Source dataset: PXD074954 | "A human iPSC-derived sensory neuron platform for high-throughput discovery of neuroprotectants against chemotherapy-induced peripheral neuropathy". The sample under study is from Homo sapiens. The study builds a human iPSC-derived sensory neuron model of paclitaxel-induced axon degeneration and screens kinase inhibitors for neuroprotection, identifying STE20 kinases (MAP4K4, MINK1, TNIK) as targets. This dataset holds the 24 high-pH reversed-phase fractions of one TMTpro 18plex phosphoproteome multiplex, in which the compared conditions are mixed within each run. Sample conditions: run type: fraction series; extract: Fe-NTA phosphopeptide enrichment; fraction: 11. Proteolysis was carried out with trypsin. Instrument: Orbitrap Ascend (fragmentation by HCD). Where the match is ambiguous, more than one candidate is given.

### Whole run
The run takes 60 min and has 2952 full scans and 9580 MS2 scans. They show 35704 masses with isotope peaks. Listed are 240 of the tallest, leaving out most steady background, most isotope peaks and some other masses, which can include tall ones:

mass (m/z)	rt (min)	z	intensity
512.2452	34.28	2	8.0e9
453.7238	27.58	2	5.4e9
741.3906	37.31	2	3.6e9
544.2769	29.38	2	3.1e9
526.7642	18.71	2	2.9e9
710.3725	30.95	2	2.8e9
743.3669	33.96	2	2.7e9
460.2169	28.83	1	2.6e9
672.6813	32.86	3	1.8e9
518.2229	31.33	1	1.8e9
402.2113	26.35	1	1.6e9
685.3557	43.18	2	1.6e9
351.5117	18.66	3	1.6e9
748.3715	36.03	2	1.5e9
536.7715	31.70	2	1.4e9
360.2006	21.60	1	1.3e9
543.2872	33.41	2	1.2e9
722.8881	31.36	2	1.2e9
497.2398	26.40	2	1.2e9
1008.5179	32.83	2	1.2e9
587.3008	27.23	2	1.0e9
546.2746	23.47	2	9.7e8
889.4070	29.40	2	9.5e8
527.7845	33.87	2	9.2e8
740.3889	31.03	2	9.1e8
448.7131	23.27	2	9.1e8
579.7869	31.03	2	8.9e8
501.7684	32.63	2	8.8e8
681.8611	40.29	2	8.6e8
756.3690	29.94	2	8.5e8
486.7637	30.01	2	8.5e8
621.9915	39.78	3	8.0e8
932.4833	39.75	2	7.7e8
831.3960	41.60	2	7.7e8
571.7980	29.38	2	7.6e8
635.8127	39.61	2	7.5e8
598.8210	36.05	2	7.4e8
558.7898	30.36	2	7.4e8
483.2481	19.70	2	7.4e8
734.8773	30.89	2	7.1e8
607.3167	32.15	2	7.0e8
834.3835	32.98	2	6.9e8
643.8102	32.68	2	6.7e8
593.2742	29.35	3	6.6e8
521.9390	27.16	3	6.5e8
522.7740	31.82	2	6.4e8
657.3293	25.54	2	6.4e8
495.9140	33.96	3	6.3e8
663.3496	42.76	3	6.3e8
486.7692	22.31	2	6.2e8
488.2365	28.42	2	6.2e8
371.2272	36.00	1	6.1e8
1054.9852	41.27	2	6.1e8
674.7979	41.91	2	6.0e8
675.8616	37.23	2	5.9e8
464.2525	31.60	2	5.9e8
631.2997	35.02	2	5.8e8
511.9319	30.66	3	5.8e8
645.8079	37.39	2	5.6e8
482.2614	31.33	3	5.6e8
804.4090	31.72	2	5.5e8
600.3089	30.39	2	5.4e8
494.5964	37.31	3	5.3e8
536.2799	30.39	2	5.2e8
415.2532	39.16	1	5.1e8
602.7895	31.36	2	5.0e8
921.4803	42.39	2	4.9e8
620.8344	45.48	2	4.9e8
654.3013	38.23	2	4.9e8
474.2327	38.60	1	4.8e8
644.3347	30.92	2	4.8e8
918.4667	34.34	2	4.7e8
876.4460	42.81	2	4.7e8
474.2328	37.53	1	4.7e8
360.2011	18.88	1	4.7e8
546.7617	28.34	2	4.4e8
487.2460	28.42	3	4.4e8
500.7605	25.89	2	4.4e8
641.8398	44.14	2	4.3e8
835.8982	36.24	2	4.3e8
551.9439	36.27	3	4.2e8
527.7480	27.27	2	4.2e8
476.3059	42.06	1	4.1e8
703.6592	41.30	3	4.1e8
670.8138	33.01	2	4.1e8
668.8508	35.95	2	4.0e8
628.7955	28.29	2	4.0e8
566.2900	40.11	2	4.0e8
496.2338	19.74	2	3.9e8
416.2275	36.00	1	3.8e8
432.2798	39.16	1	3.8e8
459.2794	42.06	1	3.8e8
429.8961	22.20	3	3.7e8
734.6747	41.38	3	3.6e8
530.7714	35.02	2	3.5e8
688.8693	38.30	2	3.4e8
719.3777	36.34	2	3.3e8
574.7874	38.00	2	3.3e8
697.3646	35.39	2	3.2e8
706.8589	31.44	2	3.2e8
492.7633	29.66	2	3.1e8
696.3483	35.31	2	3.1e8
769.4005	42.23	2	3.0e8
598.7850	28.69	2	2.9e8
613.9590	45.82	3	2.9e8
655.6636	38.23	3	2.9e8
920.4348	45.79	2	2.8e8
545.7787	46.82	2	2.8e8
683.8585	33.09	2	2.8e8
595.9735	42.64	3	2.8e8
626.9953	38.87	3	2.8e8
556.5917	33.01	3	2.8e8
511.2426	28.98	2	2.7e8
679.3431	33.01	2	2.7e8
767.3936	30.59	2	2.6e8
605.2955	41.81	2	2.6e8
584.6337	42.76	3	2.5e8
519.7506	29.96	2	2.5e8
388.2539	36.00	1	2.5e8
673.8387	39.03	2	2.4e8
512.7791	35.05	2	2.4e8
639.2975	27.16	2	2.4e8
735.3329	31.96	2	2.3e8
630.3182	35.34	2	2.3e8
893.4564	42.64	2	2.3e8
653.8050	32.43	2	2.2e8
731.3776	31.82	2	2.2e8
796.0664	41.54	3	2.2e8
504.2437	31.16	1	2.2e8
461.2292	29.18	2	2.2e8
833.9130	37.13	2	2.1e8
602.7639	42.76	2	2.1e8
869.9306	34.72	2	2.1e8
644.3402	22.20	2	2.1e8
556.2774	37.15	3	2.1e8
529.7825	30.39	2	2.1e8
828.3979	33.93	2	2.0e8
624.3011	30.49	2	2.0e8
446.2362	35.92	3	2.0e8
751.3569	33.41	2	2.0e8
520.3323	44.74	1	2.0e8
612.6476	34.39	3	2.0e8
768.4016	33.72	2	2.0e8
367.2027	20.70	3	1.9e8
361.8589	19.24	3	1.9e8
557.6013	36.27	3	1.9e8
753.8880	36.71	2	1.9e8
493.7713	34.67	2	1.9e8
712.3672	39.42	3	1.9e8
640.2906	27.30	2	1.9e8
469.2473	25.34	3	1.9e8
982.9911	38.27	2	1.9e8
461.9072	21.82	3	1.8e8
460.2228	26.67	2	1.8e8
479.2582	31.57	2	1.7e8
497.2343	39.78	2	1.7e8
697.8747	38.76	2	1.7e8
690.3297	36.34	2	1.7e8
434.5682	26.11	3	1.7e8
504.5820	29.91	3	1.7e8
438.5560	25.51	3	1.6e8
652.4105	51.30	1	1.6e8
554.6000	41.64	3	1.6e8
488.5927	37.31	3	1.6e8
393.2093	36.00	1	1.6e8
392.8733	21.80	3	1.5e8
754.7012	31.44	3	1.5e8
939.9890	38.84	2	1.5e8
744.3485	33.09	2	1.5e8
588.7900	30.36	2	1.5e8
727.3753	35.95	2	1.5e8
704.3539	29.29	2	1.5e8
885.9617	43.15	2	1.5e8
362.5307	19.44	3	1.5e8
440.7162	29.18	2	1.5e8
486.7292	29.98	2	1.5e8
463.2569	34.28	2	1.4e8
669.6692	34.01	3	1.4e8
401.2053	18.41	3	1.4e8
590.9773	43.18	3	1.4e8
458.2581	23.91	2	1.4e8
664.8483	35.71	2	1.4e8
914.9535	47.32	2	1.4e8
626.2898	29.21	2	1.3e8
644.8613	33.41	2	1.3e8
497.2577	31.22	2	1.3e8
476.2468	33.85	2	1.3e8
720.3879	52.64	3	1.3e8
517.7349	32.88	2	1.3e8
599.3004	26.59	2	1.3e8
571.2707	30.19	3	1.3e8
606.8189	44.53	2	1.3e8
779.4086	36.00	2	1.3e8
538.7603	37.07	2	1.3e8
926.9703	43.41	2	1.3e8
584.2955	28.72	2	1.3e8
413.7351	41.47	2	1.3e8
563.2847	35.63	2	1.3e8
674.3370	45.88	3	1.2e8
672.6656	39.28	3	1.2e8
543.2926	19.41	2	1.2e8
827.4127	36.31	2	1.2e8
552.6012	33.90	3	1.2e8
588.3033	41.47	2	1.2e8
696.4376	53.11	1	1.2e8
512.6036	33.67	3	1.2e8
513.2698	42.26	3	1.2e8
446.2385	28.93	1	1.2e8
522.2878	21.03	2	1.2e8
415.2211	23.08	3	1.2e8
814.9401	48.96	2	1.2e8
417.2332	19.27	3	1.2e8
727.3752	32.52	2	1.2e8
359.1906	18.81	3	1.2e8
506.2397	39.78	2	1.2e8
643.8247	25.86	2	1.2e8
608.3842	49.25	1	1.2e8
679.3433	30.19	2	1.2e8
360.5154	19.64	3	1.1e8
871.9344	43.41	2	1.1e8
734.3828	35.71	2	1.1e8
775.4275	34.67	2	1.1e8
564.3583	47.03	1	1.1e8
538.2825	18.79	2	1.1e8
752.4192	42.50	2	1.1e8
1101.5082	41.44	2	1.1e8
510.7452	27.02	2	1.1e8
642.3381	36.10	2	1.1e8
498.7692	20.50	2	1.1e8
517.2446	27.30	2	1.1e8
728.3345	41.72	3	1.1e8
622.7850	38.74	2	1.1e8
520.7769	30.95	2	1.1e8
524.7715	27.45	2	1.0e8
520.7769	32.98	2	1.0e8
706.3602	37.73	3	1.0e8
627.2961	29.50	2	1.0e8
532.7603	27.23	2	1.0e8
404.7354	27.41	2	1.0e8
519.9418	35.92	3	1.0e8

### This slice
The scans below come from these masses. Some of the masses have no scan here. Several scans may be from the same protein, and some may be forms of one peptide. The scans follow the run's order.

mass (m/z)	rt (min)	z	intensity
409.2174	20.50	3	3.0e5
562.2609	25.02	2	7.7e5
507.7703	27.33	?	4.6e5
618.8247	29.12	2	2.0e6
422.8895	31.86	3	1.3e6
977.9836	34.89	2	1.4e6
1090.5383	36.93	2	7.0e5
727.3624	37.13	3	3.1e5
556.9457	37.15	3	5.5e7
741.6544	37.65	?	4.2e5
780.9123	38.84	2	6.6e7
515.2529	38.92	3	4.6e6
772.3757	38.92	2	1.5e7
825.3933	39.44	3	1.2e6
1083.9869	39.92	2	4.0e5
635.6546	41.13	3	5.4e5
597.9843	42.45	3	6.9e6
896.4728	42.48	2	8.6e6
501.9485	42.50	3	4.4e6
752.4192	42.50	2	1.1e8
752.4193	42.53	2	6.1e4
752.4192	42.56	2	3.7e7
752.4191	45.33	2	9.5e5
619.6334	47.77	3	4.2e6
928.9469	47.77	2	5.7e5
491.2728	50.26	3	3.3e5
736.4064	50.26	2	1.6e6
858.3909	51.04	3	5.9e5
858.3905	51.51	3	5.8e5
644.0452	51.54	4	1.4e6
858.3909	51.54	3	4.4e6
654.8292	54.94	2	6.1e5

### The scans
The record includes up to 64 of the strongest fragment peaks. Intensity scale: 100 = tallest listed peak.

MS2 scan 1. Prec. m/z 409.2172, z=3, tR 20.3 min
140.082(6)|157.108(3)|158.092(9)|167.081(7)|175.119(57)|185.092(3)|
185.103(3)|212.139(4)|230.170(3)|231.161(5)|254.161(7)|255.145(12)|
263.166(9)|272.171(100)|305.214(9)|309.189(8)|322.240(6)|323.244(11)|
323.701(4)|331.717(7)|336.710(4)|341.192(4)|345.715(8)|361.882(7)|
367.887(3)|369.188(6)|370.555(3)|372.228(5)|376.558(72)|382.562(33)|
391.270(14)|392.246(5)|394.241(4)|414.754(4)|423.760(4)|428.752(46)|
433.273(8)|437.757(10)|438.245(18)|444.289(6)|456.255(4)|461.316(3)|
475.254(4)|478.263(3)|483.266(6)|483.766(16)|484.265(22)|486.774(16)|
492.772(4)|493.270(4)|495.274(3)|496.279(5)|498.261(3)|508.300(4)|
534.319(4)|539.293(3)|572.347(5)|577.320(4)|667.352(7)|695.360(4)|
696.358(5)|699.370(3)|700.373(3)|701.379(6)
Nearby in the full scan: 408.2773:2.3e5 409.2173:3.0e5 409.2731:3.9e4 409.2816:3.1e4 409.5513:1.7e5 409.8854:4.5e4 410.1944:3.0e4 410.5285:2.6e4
Fragment annotation:
- y1 +R, 175.12
- y2 +P, 272.17
- b1 +[TMTpro]-R, 461.32
- b1^2, 231.16
- b3^2 +QT, 345.72
- b4^2 +P, 394.24
- y1-H2O, 157.11
- y1-NH3, 158.09
- y2-H2O, 254.16
- y2-NH3, 255.15
- y3-H3PO4, 341.19
- y4-H3PO4, 438.25
- y5-H3PO4, 539.29
- y6-H3PO4, 667.35
- b2-NH3, 572.35
- b3-H2O^2, 336.71
- b5-H3PO4^2, 428.75
- precursor-H3PO4^3, 376.56
- whole tag, 305.21
First choice: [TMTpro]-RQTPS[Phospho]PR, 99%
Protein: Genetic suppressor element 1 (GSE1, Q14687)

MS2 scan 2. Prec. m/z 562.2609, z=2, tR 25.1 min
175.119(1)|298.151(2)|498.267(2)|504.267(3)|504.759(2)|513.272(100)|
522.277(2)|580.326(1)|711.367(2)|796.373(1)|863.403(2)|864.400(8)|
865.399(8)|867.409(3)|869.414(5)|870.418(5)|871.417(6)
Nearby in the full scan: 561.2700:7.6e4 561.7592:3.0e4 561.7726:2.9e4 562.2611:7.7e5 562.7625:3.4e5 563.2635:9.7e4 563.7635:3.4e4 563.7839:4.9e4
Fragment annotation:
- y1 +R, 175.12
- b3 +[TMTpro]-TSS, 580.33
- b4 +M, 711.37
- precursor-H3PO4^2, 513.27
First choice: [TMTpro]-TSSMAS[Phospho]R, 40%
Protein: Thioredoxin-interacting protein (TXNIP, Q9H3M7), if the peptide is right

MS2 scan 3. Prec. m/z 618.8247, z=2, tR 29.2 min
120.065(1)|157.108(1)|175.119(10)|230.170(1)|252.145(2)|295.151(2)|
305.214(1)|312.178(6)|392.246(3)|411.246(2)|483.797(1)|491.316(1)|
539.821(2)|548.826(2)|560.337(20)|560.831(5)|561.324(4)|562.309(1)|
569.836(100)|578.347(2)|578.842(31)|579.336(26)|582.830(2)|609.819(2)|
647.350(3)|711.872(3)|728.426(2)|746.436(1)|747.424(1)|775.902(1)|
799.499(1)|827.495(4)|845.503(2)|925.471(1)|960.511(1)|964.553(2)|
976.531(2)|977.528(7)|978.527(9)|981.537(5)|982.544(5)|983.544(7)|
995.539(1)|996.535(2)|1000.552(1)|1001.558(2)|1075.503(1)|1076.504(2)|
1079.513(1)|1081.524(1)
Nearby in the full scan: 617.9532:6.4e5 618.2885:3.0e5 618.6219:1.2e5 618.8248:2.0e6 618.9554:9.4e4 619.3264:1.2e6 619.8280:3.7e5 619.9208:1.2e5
Fragment annotation:
- y1 +R, 175.12
- y2 +H, 312.18
- y3 +V, 411.25
- y5 +PA, 579.34
- b1 +[TMTpro]-S, 392.25
- b2 +V, 491.32
- b6, 925.47
- y1-H2O, 157.11
- y2-NH3, 295.15
- y5-NH3, 562.31
- y7-H3PO4, 747.42
- b3-H3PO4, 560.34
- b5-H3PO4, 728.43
- b6-H3PO4, 827.50
- b7-H3PO4, 964.55
- precursor-H3PO4^2, 569.84
- precursor-H2O^2, 609.82
- whole tag, 305.21
First choice: [TMTpro]-SVS[Phospho]PAVHR, 99%
Protein: DNA-binding protein RFX7 (RFX7, Q2KHR2)

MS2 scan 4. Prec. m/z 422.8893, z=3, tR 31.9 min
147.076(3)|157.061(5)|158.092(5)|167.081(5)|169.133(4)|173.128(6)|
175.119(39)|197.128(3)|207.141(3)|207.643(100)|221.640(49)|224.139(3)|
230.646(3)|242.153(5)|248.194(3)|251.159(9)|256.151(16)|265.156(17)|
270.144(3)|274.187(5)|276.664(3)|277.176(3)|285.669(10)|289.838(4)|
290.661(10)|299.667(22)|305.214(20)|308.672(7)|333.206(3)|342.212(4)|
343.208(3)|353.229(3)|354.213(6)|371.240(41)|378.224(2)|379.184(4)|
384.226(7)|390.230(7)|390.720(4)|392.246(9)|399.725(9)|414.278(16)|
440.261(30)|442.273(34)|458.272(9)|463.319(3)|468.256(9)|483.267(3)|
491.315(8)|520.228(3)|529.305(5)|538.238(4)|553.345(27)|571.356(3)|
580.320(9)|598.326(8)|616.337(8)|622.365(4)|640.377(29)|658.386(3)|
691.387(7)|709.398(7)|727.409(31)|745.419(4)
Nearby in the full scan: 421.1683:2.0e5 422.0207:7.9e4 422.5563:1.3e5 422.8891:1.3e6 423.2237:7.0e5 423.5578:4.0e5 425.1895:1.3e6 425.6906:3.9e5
Fragment annotation:
- y1 +R, 175.12
- y2 +V, 274.19
- y3 +P, 371.24
- y4 +S[Phospho], 538.24
- b1 +[TMTpro]-H, 442.27
- b1^2, 221.64
- b2 +S, 529.31
- b2^2, 265.16
- b3 +S, 616.34
- b3^2, 308.67
- y1-NH3, 158.09
- y3-H2O, 353.23
- y3-NH3, 354.21
- y4-H3PO4, 440.26
- y4-H2O, 520.23
- y5-H3PO4, 553.35
- y5-H3PO4^2, 277.18
- y6-H3PO4, 640.38
- y7-H3PO4, 727.41
- b2-H2O^2, 256.15
- b3-H2O, 598.33
- b3-H2O^2, 299.67
- b5-H3PO4^2, 399.73
- a1, 414.28
- precursor-H3PO4^3, 390.23
- int PV-CO, 169.13
- int PV, 197.13
- whole tag, 305.21
First choice: [TMTpro]-HSSIS[Phospho]PVR, 99%
Protein: Cyclin-dependent kinase 12 (CDK12, Q9NYV4)

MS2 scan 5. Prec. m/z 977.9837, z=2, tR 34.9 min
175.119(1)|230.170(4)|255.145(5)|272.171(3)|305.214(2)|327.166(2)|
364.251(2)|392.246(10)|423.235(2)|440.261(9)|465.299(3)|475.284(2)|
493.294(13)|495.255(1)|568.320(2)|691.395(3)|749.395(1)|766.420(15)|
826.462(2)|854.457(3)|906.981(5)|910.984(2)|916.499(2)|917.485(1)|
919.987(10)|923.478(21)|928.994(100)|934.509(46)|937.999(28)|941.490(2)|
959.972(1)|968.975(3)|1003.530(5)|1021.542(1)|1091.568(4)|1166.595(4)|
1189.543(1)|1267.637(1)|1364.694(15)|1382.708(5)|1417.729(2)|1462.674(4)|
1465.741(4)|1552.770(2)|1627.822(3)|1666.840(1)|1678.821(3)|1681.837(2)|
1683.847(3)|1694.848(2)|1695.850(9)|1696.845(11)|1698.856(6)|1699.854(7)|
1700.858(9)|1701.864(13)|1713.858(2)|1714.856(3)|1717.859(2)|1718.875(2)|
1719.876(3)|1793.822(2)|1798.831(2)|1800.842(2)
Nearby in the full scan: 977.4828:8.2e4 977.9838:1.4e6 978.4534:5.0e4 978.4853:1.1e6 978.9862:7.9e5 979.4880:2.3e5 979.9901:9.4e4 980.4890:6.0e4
Fragment annotation:
- y1 +R, 175.12
- y2 +P, 272.17
- y4 +PA, 440.26
- y5 +Q, 568.32
- y7 +PT, 766.42
- y9 +PA, 934.51
- y13, 1462.67
- b1 +[TMTpro]-S, 392.25
- b2 +T, 493.29
- b4 +PT, 691.40
- b5 +Y, 854.46
- b8 +S[Phospho]PA, 1189.54
- y2-NH3, 255.15
- y4-NH3, 423.24
- y7-NH3, 749.40
- y9-H2O, 916.50
- y9-NH3, 917.49
- y10-H3PO4, 1003.53
- y11-H3PO4, 1166.60
- y12-H3PO4, 1267.64
- y13-H3PO4, 1364.69
- y14-H3PO4, 1465.74
- b2-H2O, 475.28
- b6-H3PO4, 923.48
- b8-H3PO4, 1091.57
- b11-H3PO4, 1417.73
- a1, 364.25
- a2, 465.30
- a5, 826.46
- precursor-H3PO4^2, 928.99
- precursor-H2O^2, 968.98
- int PTQ, 327.17
- int PAPTQ, 495.26
- whole tag, 305.21
First choice: [TMTpro]-STPTYS[Phospho]PAPTQPAPR, 99%
Protein: Coiled-coil and C2 domain-containing protein 1A (CC2D1A, Q6P1N0)

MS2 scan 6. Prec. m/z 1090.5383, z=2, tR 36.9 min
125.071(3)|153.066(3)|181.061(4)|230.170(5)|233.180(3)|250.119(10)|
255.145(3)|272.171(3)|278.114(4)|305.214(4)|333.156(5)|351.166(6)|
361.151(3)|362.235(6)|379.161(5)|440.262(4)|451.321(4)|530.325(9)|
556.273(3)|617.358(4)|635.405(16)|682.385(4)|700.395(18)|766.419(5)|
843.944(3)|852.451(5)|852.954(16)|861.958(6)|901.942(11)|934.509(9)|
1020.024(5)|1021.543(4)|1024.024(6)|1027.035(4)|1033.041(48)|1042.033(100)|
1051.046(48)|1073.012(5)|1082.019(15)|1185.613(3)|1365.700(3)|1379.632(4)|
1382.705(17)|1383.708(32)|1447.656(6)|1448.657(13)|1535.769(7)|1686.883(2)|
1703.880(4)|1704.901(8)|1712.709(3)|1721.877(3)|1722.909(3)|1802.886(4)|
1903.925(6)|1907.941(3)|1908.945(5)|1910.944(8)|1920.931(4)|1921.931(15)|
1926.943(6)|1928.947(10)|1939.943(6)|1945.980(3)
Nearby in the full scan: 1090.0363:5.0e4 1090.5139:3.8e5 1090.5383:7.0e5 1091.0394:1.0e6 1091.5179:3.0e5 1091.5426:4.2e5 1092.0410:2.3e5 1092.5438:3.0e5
Relative to scan 5, the neutral mass is about 225.11 Da heavier. Recurring here: scan 5's y2, y4, y7 and y9. Moved by the same mass: that scan's b1 to 617.36 (b4 here).
Fragment annotation:
- y2 +PR, 272.17
- y4 +PA, 440.26
- y7 +PTQ, 766.42
- y9 +PA, 934.51
- y10 +S, 1021.54
- y13 +PTY, 1382.71
- b1 +[TMTpro]-G, 362.24
- b3 +PA, 530.33
- b4 +S, 617.36
- y2-NH3, 255.15
- b5-H3PO4, 700.40
- precursor-NH3^2, 1082.02
- whole tag, 305.21
First choice: [TMTpro]-GPAST[Phospho]PTYSPAPTQPAPR, 98%
Protein: Coiled-coil and C2 domain-containing protein 1A (CC2D1A, Q6P1N0)

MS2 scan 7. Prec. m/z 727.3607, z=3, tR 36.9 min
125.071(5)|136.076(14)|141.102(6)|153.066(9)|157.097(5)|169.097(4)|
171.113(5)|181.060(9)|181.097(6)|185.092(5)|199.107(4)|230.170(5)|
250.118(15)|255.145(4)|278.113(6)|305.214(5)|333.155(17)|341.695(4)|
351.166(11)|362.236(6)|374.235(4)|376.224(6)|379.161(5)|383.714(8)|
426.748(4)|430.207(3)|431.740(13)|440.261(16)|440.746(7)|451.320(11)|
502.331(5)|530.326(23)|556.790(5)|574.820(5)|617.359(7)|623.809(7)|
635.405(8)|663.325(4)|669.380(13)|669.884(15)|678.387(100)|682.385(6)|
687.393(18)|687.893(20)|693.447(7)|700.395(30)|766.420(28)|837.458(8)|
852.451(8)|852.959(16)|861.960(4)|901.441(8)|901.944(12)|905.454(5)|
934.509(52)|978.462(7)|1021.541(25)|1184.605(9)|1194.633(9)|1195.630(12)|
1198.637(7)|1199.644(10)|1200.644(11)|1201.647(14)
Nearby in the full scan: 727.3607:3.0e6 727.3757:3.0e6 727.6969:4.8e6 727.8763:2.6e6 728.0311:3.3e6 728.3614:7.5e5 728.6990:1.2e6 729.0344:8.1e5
Same neutral mass as scan 6, at another charge and at about the same time. Shared peaks include that scan's b1, b3, b4, y4, y7, y9 and y10.
Fragment annotation:
- y4, 440.26
- y7 +PTQ, 766.42
- y7^2, 383.71
- y8 +A, 837.46
- y9 +P, 934.51
- y10 +S, 1021.54
- y11 +Y, 1184.61
- b1 +[TMTpro]-G, 362.24
- b3 +PA, 530.33
- b4 +S, 617.36
- y2-NH3, 255.15
- b5-H3PO4, 700.40
- b7-H2O, 978.46
- a3, 502.33
- imm. Y, 136.08
- whole tag, 305.21
First choice: [TMTpro]-GPAST[Phospho]PTYSPAPTQPAPR, 95%
Protein: Coiled-coil and C2 domain-containing protein 1A (CC2D1A, Q6P1N0)

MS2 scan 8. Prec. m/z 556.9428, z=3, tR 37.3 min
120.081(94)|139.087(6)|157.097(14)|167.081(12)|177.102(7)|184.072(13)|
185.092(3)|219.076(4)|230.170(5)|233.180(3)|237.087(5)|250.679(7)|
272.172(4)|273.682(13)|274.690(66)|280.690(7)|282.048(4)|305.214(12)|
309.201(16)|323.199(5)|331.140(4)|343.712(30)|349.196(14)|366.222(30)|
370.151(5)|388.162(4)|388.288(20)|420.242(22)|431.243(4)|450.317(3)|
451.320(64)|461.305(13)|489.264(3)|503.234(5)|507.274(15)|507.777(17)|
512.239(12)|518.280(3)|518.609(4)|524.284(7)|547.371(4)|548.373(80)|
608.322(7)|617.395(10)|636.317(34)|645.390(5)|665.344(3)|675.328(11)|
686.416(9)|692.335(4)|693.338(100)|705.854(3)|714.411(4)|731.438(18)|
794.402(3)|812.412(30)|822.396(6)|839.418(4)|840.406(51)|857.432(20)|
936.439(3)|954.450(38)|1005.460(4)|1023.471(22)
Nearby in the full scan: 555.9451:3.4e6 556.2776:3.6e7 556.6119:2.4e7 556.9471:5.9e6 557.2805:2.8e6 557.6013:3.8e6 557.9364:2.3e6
Fragment annotation:
- y1 +K[TMTpro], 451.32
- y2 +P, 548.37
- y2^2, 274.69
- b1 +[TMTpro]-D, 420.24
- b2 +S, 507.27
- b3 +E, 636.32
- b4 +G, 693.34
- b5 +F, 840.41
- b6 +N, 954.45
- y3-H3PO4, 617.40
- y3-H3PO4^2, 309.20
- y4-H3PO4, 731.44
- y4-H3PO4^2, 366.22
- b2-H2O, 489.26
- b4-H2O, 675.33
- b5-H2O, 822.40
- b6-H2O, 936.44
- b7-H3PO4, 1023.47
- a3, 608.32
- a4, 665.34
- a5, 812.41
- precursor-H3PO4^3, 524.28
- int NS[Phospho], 282.05
- imm. F, 120.08
- whole tag, 305.21
First choice: [TMTpro]-DSEGFNS[Phospho]PK[TMTpro], 99%
Protein: Centriolar coiled-coil protein of 110 kDa (CCP110, O43303)

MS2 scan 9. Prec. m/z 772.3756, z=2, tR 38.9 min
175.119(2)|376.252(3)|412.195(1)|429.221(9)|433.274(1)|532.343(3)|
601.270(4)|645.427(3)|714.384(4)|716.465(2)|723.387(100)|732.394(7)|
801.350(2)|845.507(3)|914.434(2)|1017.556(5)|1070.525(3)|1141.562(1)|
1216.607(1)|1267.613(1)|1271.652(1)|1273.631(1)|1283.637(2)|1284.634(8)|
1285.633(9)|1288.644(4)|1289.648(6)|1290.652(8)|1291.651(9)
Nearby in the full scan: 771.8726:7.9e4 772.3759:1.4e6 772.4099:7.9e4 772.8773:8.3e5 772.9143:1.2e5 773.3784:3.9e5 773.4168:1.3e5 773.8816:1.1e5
Fragment annotation:
- y1 +R, 175.12
- b1 +[TMTpro]-A, 376.25
- b2 +G, 433.27
- b3 +V, 532.34
- b4 +L, 645.43
- b5 +A, 716.47
- b6 +E, 845.51
- b8 +GD, 1017.56
- y4-H3PO4, 429.22
- y6-H3PO4, 601.27
- y8-H3PO4, 801.35
- y9-H3PO4, 914.43
- y11-H3PO4, 1070.53
- b11-H3PO4, 1271.65
- precursor-H3PO4^2, 723.39
First choice: [TMTpro]-AGVLAEGDNAS[Phospho]R, 99%
Protein: PH and SEC7 domain-containing protein 2 (PSD2, Q9BQI7)

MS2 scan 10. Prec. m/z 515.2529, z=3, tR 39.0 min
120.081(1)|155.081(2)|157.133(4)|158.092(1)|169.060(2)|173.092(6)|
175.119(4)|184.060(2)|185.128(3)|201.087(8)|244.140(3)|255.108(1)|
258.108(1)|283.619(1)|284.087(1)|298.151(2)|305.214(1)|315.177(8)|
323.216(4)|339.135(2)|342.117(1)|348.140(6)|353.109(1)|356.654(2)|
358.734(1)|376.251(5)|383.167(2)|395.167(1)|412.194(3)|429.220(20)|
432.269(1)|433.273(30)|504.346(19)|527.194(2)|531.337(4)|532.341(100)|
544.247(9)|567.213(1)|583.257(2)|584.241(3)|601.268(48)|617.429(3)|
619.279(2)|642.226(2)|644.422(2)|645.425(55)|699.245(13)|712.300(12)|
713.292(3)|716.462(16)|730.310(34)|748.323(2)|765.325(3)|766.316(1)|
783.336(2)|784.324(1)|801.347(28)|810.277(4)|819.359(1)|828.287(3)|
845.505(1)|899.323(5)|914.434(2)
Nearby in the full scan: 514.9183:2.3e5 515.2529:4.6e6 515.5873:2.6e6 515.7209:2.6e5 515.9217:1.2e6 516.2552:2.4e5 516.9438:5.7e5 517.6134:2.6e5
The same neutral mass as scan 9, at another charge and at about the same time. Shared peaks include that scan's b1, b2, b3, b4, b5, b6 and y1.
Fragment annotation:
- y1 +R, 175.12
- y2 +S[Phospho], 342.12
- y4 +NA, 527.19
- y5 +D, 642.23
- y6 +G, 699.25
- y7 +E, 828.29
- y8 +A, 899.32
- b1 +[TMTpro]-A, 376.25
- b2 +G, 433.27
- b3 +V, 532.34
- b4 +L, 645.43
- b5 +A, 716.46
- b6 +E, 845.51
- y1-NH3, 158.09
- y2-H3PO4, 244.14
- y3-H3PO4, 315.18
- y4-H3PO4, 429.22
- y5-H3PO4, 544.25
- y6-H3PO4, 601.27
- y7-H3PO4, 730.31
- y7-H2O, 810.28
- y8-H3PO4, 801.35
- y9-H3PO4, 914.43
- a3, 504.35
- a4, 617.43
- int LA-CO, 157.13
- int AE-CO, 173.09
- int LA, 185.13
- int AE, 201.09
- int AEG, 258.11
- whole tag, 305.21
First choice: [TMTpro]-AGVLAEGDNAS[Phospho]R, 99%
Protein: PH and SEC7 domain-containing protein 2 (PSD2, Q9BQI7)

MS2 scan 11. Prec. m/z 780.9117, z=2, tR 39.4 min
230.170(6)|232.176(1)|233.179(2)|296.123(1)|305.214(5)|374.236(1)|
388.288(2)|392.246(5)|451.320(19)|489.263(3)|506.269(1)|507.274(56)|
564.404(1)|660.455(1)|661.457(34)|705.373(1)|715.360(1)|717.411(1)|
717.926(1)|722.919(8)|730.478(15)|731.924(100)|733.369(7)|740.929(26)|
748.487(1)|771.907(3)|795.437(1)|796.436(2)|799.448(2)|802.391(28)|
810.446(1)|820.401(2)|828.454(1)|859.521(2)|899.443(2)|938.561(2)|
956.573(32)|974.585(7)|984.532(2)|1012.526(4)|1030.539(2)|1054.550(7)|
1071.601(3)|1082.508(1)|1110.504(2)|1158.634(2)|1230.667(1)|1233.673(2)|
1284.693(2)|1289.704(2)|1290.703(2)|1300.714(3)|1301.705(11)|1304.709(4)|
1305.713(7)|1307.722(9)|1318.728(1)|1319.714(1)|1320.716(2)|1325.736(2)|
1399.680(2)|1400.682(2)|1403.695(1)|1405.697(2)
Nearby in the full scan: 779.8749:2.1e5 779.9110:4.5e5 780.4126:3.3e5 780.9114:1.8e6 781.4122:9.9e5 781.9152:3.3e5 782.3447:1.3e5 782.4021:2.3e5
Fragment annotation:
- y1 +K[TMTpro], 451.32
- y2 +I, 564.40
- y3 +P, 661.46
- y4 +S[Phospho], 828.45
- y6 +PE, 1054.55
- b1 +[TMTpro]-S, 392.25
- b2 +D, 507.27
- b4 +PE, 733.37
- b7 +S[Phospho]PI, 1110.50
- y4-H3PO4, 730.48
- y4-H2O, 810.45
- y5-H3PO4, 859.52
- y6-H3PO4, 956.57
- y7-H3PO4, 1071.60
- b2-H2O, 489.26
- b4-H2O, 715.36
- b5-H3PO4, 802.39
- b6-H3PO4, 899.44
- b7-H3PO4, 1012.53
- a4, 705.37
- a7, 1082.51
- precursor-H3PO4^2, 731.92
- precursor-H2O^2, 771.91
- whole tag, 305.21
First choice: [TMTpro]-SDPES[Phospho]PIK[TMTpro], 99%
Protein: EH domain-binding protein 1 (EHBP1, Q8NDI1)

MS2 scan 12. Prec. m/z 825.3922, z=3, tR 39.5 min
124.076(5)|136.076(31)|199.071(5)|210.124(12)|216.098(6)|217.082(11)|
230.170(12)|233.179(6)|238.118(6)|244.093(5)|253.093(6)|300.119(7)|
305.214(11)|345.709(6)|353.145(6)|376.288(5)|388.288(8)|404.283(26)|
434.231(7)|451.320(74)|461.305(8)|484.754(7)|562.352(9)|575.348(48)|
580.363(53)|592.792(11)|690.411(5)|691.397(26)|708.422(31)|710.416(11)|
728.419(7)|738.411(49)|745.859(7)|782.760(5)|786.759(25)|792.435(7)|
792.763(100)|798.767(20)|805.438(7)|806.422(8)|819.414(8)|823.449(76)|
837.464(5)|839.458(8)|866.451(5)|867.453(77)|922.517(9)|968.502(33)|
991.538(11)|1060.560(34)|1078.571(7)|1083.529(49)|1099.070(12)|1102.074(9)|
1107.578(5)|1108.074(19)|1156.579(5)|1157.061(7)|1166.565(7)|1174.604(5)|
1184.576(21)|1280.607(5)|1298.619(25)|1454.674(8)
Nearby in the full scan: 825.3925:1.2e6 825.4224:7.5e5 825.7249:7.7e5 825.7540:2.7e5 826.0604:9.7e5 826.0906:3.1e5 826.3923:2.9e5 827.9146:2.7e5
Fragment annotation:
- y1 +K[TMTpro], 451.32
- y2 +E, 580.36
- y3 +Q, 708.42
- y4 +D, 823.45
- y5 +V, 922.52
- b1 +[TMTpro]-V, 404.28
- b2 +G, 461.31
- b3 +N, 575.35
- b4 +Y, 738.41
- b5 +E, 867.45
- b6 +T, 968.50
- b7 +D, 1083.53
- b8 +T, 1184.58
- b9 +N, 1298.62
- y2-H2O, 562.35
- y3-H2O, 690.41
- y3-NH3, 691.40
- y3-H2O^2, 345.71
- y4-H2O, 805.44
- y4-NH3, 806.42
- y6-H3PO4, 991.54
- y7-H3PO4, 1078.57
- b8-H2O, 1166.57
- b9-H2O, 1280.61
- b11-H3PO4, 1454.67
- a1, 376.29
- a4, 710.42
- a5, 839.46
- a8, 1156.58
- int TD-H2O, 199.07
- int TN, 216.10
- int TD, 217.08
- int DQ, 244.09
- imm. Y, 136.08
- whole tag, 305.21
First choice: [TMTpro]-VGNYETDTNSS[Phospho]VDQEK[TMTpro], 85%; or [TMTpro]-VGNYETDTNS[Phospho]SVDQEK[TMTpro], 10%
Same sequence; the site is what is uncertain.
Protein: EH domain-binding protein 1 (EHBP1, Q8NDI1)

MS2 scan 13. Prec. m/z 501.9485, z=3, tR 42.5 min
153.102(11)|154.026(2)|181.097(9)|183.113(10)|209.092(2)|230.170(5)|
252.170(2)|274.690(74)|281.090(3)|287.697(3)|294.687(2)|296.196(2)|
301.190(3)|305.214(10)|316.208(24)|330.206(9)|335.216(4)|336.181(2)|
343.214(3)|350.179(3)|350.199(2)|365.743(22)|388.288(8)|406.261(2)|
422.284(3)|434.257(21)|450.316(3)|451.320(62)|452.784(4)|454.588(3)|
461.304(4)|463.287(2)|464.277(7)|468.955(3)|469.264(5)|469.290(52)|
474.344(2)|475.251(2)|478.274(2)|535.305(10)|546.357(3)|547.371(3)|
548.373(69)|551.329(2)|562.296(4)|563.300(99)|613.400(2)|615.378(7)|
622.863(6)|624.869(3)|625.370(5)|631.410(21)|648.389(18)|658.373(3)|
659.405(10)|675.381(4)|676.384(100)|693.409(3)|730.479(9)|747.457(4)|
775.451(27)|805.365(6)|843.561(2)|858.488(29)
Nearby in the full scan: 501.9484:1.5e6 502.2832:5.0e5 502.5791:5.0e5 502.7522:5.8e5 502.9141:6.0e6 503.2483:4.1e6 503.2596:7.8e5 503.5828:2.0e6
Fragment annotation:
- y1 +K[TMTpro], 451.32
- y2 +P, 548.37
- y2^2, 274.69
- b1 +[TMTpro]-E, 434.26
- b2 +E, 563.30
- b3 +I, 676.38
- b4 +V, 775.45
- y3-H3PO4, 631.41
- y3-H3PO4^2, 316.21
- y4-H3PO4, 730.48
- y4-H3PO4^2, 365.74
- y5-H3PO4, 843.56
- y5-H3PO4^2, 422.28
- b3-H2O, 658.37
- b5-H3PO4, 858.49
- a1, 406.26
- a2, 535.31
- a3, 648.39
- a4, 747.46
- precursor-H3PO4^3, 469.29
- int VT[Phospho], 281.09
- whole tag, 305.21
First choice: [TMTpro]-EEIVT[Phospho]PK[TMTpro], 99%
Protein: Cyclin-dependent kinase 12 (CDK12, Q9NYV4)

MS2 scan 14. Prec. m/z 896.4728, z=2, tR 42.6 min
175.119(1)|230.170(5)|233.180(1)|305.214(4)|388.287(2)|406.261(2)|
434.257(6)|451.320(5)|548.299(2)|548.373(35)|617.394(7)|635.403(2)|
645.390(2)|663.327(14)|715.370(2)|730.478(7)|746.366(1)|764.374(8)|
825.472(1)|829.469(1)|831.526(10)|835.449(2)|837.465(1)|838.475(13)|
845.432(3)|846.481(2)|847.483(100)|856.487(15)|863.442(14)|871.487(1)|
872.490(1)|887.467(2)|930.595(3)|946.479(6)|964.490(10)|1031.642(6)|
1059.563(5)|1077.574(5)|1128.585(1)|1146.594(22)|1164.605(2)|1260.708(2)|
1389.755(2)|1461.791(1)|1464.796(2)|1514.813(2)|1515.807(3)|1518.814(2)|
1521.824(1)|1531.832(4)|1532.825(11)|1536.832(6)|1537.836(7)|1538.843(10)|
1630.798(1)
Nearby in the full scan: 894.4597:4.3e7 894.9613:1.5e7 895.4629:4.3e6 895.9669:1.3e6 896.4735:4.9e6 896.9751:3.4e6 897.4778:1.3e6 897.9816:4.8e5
Fragment annotation:
- y1 +K[TMTpro], 451.32
- y2 +P, 548.37
- y3 +S[Phospho], 715.37
- b1 +[TMTpro]-E, 434.26
- b2 +N, 548.30
- b3 +D, 663.33
- b4 +T, 764.37
- b5 +V, 863.44
- b6 +T, 964.49
- b7 +I, 1077.57
- y3-H3PO4, 617.39
- y4-H3PO4, 730.48
- y5-H3PO4, 831.53
- y6-H3PO4, 930.60
- y7-H3PO4, 1031.64
- y9-H3PO4, 1260.71
- b4-H2O, 746.37
- b5-H2O, 845.43
- b6-H2O, 946.48
- b7-H2O, 1059.56
- b8-H3PO4, 1146.59
- a1, 406.26
- a5, 835.45
- precursor-H3PO4^2, 847.48
- precursor-H2O^2, 887.47
- whole tag, 305.21
First choice: [TMTpro]-ENDTVTIS[Phospho]PK[TMTpro], 99%
Protein: Transcription factor 20 (TCF20, Q9UGU0)

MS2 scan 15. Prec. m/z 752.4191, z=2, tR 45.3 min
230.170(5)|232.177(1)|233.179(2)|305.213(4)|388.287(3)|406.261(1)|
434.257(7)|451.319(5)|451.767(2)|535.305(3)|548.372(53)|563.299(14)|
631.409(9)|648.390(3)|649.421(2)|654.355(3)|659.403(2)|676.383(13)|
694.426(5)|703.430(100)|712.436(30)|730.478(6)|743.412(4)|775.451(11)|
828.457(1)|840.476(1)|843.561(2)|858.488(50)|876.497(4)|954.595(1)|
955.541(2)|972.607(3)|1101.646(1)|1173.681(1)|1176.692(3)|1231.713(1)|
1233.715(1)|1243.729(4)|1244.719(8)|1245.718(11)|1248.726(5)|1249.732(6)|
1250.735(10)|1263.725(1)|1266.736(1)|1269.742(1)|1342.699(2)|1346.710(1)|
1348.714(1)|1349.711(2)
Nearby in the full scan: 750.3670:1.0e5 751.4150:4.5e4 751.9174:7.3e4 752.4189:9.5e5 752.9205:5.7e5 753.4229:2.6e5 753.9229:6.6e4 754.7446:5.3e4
The same neutral mass as scan 13, in a different charge state, but 3 min later. Shared peaks include scan 13's b1, b2, b3, b4, y1 and y2.
Fragment annotation:
- y1 +K[TMTpro], 451.32
- y2 +P, 548.37
- y4 +VT[Phospho], 828.46
- b1 +[TMTpro]-E, 434.26
- b2 +E, 563.30
- b3 +I, 676.38
- b4 +V, 775.45
- y3-H3PO4, 631.41
- y4-H3PO4, 730.48
- y5-H3PO4, 843.56
- y6-H3PO4, 972.61
- b5-H3PO4, 858.49
- b6-H3PO4, 955.54
- a1, 406.26
- a2, 535.31
- a3, 648.39
- precursor-H3PO4^2, 703.43
- precursor-H2O^2, 743.41
- whole tag, 305.21
First choice: [TMTpro]-EEIVT[Phospho]PK[TMTpro], 99%
Protein: Cyclin-dependent kinase 12 (CDK12, Q9NYV4)

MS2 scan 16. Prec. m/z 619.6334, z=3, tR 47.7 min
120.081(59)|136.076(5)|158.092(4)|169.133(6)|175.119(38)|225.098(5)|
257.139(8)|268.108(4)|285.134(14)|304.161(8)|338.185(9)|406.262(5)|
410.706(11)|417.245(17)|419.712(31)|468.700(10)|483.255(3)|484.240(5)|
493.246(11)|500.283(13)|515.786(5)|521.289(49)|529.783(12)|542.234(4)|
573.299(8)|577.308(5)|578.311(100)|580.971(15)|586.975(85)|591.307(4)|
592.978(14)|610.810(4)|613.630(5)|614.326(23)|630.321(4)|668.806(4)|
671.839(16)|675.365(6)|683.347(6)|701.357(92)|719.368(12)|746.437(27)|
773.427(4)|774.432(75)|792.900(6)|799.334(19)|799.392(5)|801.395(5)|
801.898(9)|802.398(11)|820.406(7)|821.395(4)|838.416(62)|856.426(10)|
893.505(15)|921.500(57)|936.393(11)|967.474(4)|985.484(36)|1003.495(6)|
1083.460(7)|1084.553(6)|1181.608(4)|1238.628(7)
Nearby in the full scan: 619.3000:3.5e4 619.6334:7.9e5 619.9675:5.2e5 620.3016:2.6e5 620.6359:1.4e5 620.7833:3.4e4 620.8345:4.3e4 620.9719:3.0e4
Fragment annotation:
- y1 +R, 175.12
- y2 +E, 304.16
- y3 +L, 417.25
- y6 +SNT[Phospho], 799.33
- y7 +H, 936.39
- y7^2, 468.70
- y8 +F, 1083.46
- y8^2, 542.23
- y11^2 +GPV, 668.81
- b1 +[TMTpro]-T, 406.26
- b2 +D, 521.29
- b3 +G, 578.31
- b4 +P, 675.37
- b5 +V, 774.43
- b6 +F, 921.50
- b7^2 +H, 529.78
- b8^2 +S, 573.30
- b9^2 +N, 630.32
- y1-NH3, 158.09
- y4-H3PO4, 500.28
- y5-H3PO4, 614.33
- y6-H3PO4, 701.36
- y7-H3PO4, 838.42
- y7-H3PO4^2, 419.71
- y8-H3PO4, 985.48
- y8-H3PO4^2, 493.25
- y9-H3PO4, 1084.55
- y10-H3PO4, 1181.61
- y10-H3PO4^2, 591.31
- y11-H3PO4, 1238.63
- b10-H3PO4^2, 671.84
- b12-H3PO4^2, 792.90
- a5, 746.44
- a6, 893.51
- precursor-H3PO4^3, 586.98
- precursor-H2O^3, 613.63
- int HS, 225.10
- int FH-CO, 257.14
- int FH, 285.13
- imm. F, 120.08
First choice: [TMTpro]-TDGPVFHSNT[Phospho]LER, 99%
Protein: Angiomotin (AMOT, Q4VCS5)

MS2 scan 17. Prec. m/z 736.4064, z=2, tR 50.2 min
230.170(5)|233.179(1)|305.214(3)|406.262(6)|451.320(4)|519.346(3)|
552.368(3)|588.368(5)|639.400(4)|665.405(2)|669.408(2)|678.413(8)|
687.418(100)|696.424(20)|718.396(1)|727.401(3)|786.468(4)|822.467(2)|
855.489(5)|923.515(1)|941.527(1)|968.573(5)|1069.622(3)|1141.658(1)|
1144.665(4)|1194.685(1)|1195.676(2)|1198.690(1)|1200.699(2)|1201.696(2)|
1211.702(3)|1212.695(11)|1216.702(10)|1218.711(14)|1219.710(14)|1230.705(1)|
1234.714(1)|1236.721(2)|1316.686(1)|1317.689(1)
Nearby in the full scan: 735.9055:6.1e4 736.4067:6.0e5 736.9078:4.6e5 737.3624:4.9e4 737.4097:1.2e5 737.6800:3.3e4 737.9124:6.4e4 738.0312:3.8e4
Fragment annotation:
- y1 +K[TMTpro], 451.32
- y2 +T, 552.37
- y3 +S, 639.40
- y4 +F, 786.47
- b1 +[TMTpro]-T, 406.26
- b2 +L, 519.35
- y5-H3PO4, 855.49
- y6-H3PO4, 968.57
- b3-H3PO4, 588.37
- b5-H3PO4, 822.47
- b6-H3PO4, 923.52
- precursor-H3PO4^2, 687.42
- precursor-H2O^2, 727.40
- whole tag, 305.21
First choice: [TMTpro]-TLS[Phospho]FSTK[TMTpro], 99%
Protein: Kinesin-like protein KIF26B (KIF26B, Q2KJY2)

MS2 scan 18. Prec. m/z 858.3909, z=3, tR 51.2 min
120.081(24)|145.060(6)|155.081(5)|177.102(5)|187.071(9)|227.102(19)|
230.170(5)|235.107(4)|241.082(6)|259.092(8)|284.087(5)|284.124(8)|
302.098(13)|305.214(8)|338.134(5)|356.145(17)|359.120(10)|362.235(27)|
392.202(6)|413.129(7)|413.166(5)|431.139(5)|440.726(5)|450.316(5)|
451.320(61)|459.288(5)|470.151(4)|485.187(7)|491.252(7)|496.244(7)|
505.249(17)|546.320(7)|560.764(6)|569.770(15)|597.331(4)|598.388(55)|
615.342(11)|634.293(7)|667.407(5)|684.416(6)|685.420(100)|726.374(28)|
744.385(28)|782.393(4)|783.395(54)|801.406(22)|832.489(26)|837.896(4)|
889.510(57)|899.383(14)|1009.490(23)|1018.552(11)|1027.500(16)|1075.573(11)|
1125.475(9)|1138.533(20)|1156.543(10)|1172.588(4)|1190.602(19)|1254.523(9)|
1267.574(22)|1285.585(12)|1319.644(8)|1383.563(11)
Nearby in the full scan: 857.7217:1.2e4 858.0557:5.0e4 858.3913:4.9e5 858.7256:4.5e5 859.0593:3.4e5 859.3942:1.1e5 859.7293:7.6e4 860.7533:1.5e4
Fragment annotation:
- y1 +K[TMTpro], 451.32
- y2 +F, 598.39
- y3 +S, 685.42
- y4 +F, 832.49
- y5 +G, 889.51
- y6 +E, 1018.55
- y7 +G, 1075.57
- y8 +D, 1190.60
- y9 +E, 1319.64
- y12^2 +PEE, 837.90
- b1 +[TMTpro]-G, 362.24
- b2 +P, 459.29
- b3 +S, 546.32
- b6 +S[Phospho]EG, 899.38
- b8 +PE, 1125.48
- b9 +E, 1254.52
- b10 +E, 1383.56
- y3-H2O, 667.41
- y8-H2O, 1172.59
- b4-H3PO4, 615.34
- b5-H3PO4, 744.39
- b6-H3PO4, 801.41
- b8-H3PO4, 1027.50
- b9-H3PO4, 1156.54
- b10-H3PO4, 1285.59
- int GP, 155.08
- int EG, 187.07
- int PE, 227.10
- int FS, 235.11
- int EE-H2O, 241.08
- int EE, 259.09
- int EDG-H2O, 284.09
- int EGP, 284.12
- int EDG, 302.10
- int PEE-H2O, 338.13
- int PEE, 356.15
- int DGEG, 359.12
- int EGPE, 413.17
- int EEDG, 431.14
- int PEEE, 485.19
- imm. F, 120.08
- whole tag, 305.21
First choice: [TMTpro]-GPSS[Phospho]EGPEEEDGEGFSFK[TMTpro], 95%
Protein: Matrix-remodeling-associated protein 7 (MXRA7, P84157)

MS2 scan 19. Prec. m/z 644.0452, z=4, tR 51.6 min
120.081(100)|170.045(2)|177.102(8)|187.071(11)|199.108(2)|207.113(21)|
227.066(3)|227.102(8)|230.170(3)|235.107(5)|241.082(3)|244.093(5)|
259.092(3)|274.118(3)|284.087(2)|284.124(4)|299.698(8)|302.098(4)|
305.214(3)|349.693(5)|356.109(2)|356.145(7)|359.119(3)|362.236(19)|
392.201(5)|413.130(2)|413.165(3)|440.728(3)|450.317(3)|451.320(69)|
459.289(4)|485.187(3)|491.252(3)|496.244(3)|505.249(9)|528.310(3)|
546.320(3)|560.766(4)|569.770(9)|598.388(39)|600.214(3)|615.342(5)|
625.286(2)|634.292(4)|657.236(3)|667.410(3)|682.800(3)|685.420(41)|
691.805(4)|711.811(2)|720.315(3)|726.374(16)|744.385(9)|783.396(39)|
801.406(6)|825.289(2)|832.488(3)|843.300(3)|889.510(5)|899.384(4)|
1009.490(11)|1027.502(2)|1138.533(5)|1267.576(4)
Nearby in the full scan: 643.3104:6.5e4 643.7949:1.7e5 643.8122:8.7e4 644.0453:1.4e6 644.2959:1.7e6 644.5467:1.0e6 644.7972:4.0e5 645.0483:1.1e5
Same neutral mass as scan 18, at another charge and at about the same time. Shared peaks include that scan's b2, b3, b6, y1, y2, y3, y4 and y5.
Fragment annotation:
- y1 +K[TMTpro], 451.32
- y2 +F, 598.39
- y2^2, 299.70
- y3 +S, 685.42
- y4 +F, 832.49
- y5 +G, 889.51
- b1 +[TMTpro]-G, 362.24
- b2 +P, 459.29
- b3 +S, 546.32
- b6 +S[Phospho]EG, 899.38
- y3-H2O, 667.41
- b3-H2O, 528.31
- b4-H3PO4, 615.34
- b5-H3PO4, 744.39
- b6-H3PO4, 801.41
- b8-H3PO4, 1027.50
- int EG, 187.07
- int PE-CO, 199.11
- int FS-CO, 207.11
- int PE, 227.10
- int FS, 235.11
- int EE-H2O, 241.08
- int GEG, 244.09
- int EE, 259.09
- int EDG-H2O, 284.09
- int EGP, 284.12
- int EDG, 302.10
- int PEE, 356.15
- int DGEG, 359.12
- int EGPE, 413.17
- int PEEE, 485.19
- int PEEED, 600.21
- int PEEEDG, 657.24
- imm. F, 120.08
- whole tag, 305.21
First choice: [TMTpro]-GPSS[Phospho]EGPEEEDGEGFSFK[TMTpro], 95%; or [TMTpro]-GPS[Phospho]SEGPEEEDGEGFSFK[TMTpro], 5%
Same sequence; the site is what is uncertain.
Protein: Matrix-remodeling-associated protein 7 (MXRA7, P84157)

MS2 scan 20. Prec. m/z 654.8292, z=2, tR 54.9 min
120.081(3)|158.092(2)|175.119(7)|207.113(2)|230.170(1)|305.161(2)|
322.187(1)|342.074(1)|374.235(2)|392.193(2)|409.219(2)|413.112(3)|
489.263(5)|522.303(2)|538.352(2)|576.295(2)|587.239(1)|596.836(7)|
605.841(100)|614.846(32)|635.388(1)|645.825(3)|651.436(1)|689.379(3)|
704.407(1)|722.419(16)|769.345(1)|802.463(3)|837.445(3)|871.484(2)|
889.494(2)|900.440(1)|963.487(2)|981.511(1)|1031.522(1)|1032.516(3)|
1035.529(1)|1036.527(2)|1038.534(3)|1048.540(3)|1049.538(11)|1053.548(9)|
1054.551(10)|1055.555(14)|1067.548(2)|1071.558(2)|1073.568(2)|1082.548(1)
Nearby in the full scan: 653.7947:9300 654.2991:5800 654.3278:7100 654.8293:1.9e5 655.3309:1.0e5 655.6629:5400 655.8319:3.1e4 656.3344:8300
Fragment annotation:
- y1 +R, 175.12
- y2 +F, 322.19
- y3 +S, 409.22
- y4 +L, 522.30
- y5 +L, 635.39
- y6 +S, 722.42
- y7 +D, 837.45
- b2 +[TMTpro]-S[Phospho]D, 587.24
- b5 +SLL, 900.44
- y1-NH3, 158.09
- y2-NH3, 305.16
- y3-NH3, 392.19
- y6-H2O, 704.41
- b2-H3PO4, 489.26
- b3-H3PO4, 576.30
- b4-H3PO4, 689.38
- b4-H2O, 769.35
- b5-H3PO4, 802.46
- b6-H3PO4, 889.49
- precursor-H3PO4^2, 605.84
- precursor-H2O^2, 645.83
- imm. F, 120.08
First choice: [TMTpro]-S[Phospho]DSLLSFR, 99%
Protein: Cdc42 effector protein 1 (CDC42EP1, Q00587)

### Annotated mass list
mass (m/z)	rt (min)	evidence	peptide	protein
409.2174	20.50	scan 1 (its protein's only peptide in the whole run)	[TMTpro]-RQTPS[Phospho]PR	GSE1 (rests on one peptide)
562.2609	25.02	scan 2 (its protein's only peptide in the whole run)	[TMTpro]-TSSMAS[Phospho]R (only a guess)	TXNIP, if the peptide is right (rests on one peptide)
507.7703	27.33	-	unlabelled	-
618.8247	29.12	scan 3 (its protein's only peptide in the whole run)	[TMTpro]-SVS[Phospho]PAVHR	RFX7 (rests on one peptide)
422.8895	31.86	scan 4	[TMTpro]-HSSIS[Phospho]PVR	CDK12
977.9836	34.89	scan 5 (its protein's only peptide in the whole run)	[TMTpro]-STPTYS[Phospho]PAPTQPAPR	CC2D1A (rests on one peptide)
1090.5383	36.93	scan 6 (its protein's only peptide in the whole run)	[TMTpro]-GPAST[Phospho]PTYSPAPTQPAPR	CC2D1A (rests on one peptide)
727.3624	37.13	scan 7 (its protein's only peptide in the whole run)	[TMTpro]-GPAST[Phospho]PTYSPAPTQPAPR	CC2D1A (rests on one peptide)
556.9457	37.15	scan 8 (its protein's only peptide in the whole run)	[TMTpro]-DSEGFNS[Phospho]PK[TMTpro]	CCP110 (rests on one peptide)
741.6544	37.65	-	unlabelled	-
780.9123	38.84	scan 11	[TMTpro]-SDPES[Phospho]PIK[TMTpro]	EHBP1
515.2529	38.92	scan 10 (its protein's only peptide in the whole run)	[TMTpro]-AGVLAEGDNAS[Phospho]R	PSD2 (rests on one peptide)
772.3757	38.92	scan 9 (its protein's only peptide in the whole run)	[TMTpro]-AGVLAEGDNAS[Phospho]R	PSD2 (rests on one peptide)
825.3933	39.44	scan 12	[TMTpro]-VGNYETDTNSS[Phospho]VDQEK[TMTpro] (site uncertain)	EHBP1
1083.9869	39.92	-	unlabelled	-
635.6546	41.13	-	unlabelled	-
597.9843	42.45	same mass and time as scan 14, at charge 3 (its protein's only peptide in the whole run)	[TMTpro]-ENDTVTIS[Phospho]PK[TMTpro]	TCF20 (rests on one peptide)
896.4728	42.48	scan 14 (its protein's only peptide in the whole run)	[TMTpro]-ENDTVTIS[Phospho]PK[TMTpro]	TCF20 (rests on one peptide)
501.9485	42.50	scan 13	[TMTpro]-EEIVT[Phospho]PK[TMTpro]	CDK12
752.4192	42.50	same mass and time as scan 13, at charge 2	[TMTpro]-EEIVT[Phospho]PK[TMTpro]	CDK12
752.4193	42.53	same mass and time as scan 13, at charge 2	[TMTpro]-EEIVT[Phospho]PK[TMTpro]	CDK12
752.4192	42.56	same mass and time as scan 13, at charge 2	[TMTpro]-EEIVT[Phospho]PK[TMTpro]	CDK12
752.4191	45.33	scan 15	[TMTpro]-EEIVT[Phospho]PK[TMTpro]	CDK12
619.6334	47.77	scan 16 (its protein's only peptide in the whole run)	[TMTpro]-TDGPVFHSNT[Phospho]LER	AMOT (rests on one peptide)
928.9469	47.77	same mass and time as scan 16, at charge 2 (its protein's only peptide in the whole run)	[TMTpro]-TDGPVFHSNT[Phospho]LER	AMOT (rests on one peptide)
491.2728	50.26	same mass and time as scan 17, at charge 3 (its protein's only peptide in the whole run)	[TMTpro]-TLS[Phospho]FSTK[TMTpro]	KIF26B (rests on one peptide)
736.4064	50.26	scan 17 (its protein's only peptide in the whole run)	[TMTpro]-TLS[Phospho]FSTK[TMTpro]	KIF26B (rests on one peptide)
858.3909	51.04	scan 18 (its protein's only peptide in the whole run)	[TMTpro]-GPSS[Phospho]EGPEEEDGEGFSFK[TMTpro]	MXRA7 (rests on one peptide)
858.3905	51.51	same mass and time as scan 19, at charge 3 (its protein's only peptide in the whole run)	[TMTpro]-GPSS[Phospho]EGPEEEDGEGFSFK[TMTpro] (site uncertain)	MXRA7 (rests on one peptide)
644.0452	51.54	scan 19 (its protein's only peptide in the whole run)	[TMTpro]-GPSS[Phospho]EGPEEEDGEGFSFK[TMTpro] (site uncertain)	MXRA7 (rests on one peptide)
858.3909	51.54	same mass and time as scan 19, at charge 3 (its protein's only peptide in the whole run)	[TMTpro]-GPSS[Phospho]EGPEEEDGEGFSFK[TMTpro] (site uncertain)	MXRA7 (rests on one peptide)
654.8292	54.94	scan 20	[TMTpro]-S[Phospho]DSLLSFR	CDC42EP1

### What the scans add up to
- Scans 4, 13 and 15: 2 peptides of Cyclin-dependent kinase 12 (CDK12, Q9NYV4). These scans cover residues 381-388 and 510-516 of its 1490 residues.
- Scans 5, 6 and 7: 2 peptides of Coiled-coil and C2 domain-containing protein 1A (CC2D1A, Q6P1N0). These scans cover residues 200-217 of its 951 residues.
- Scans 11 and 12: 2 peptides of EH domain-binding protein 1 (EHBP1, Q8NDI1). These scans cover residues 568-583 and 747-754 of its 1231 residues.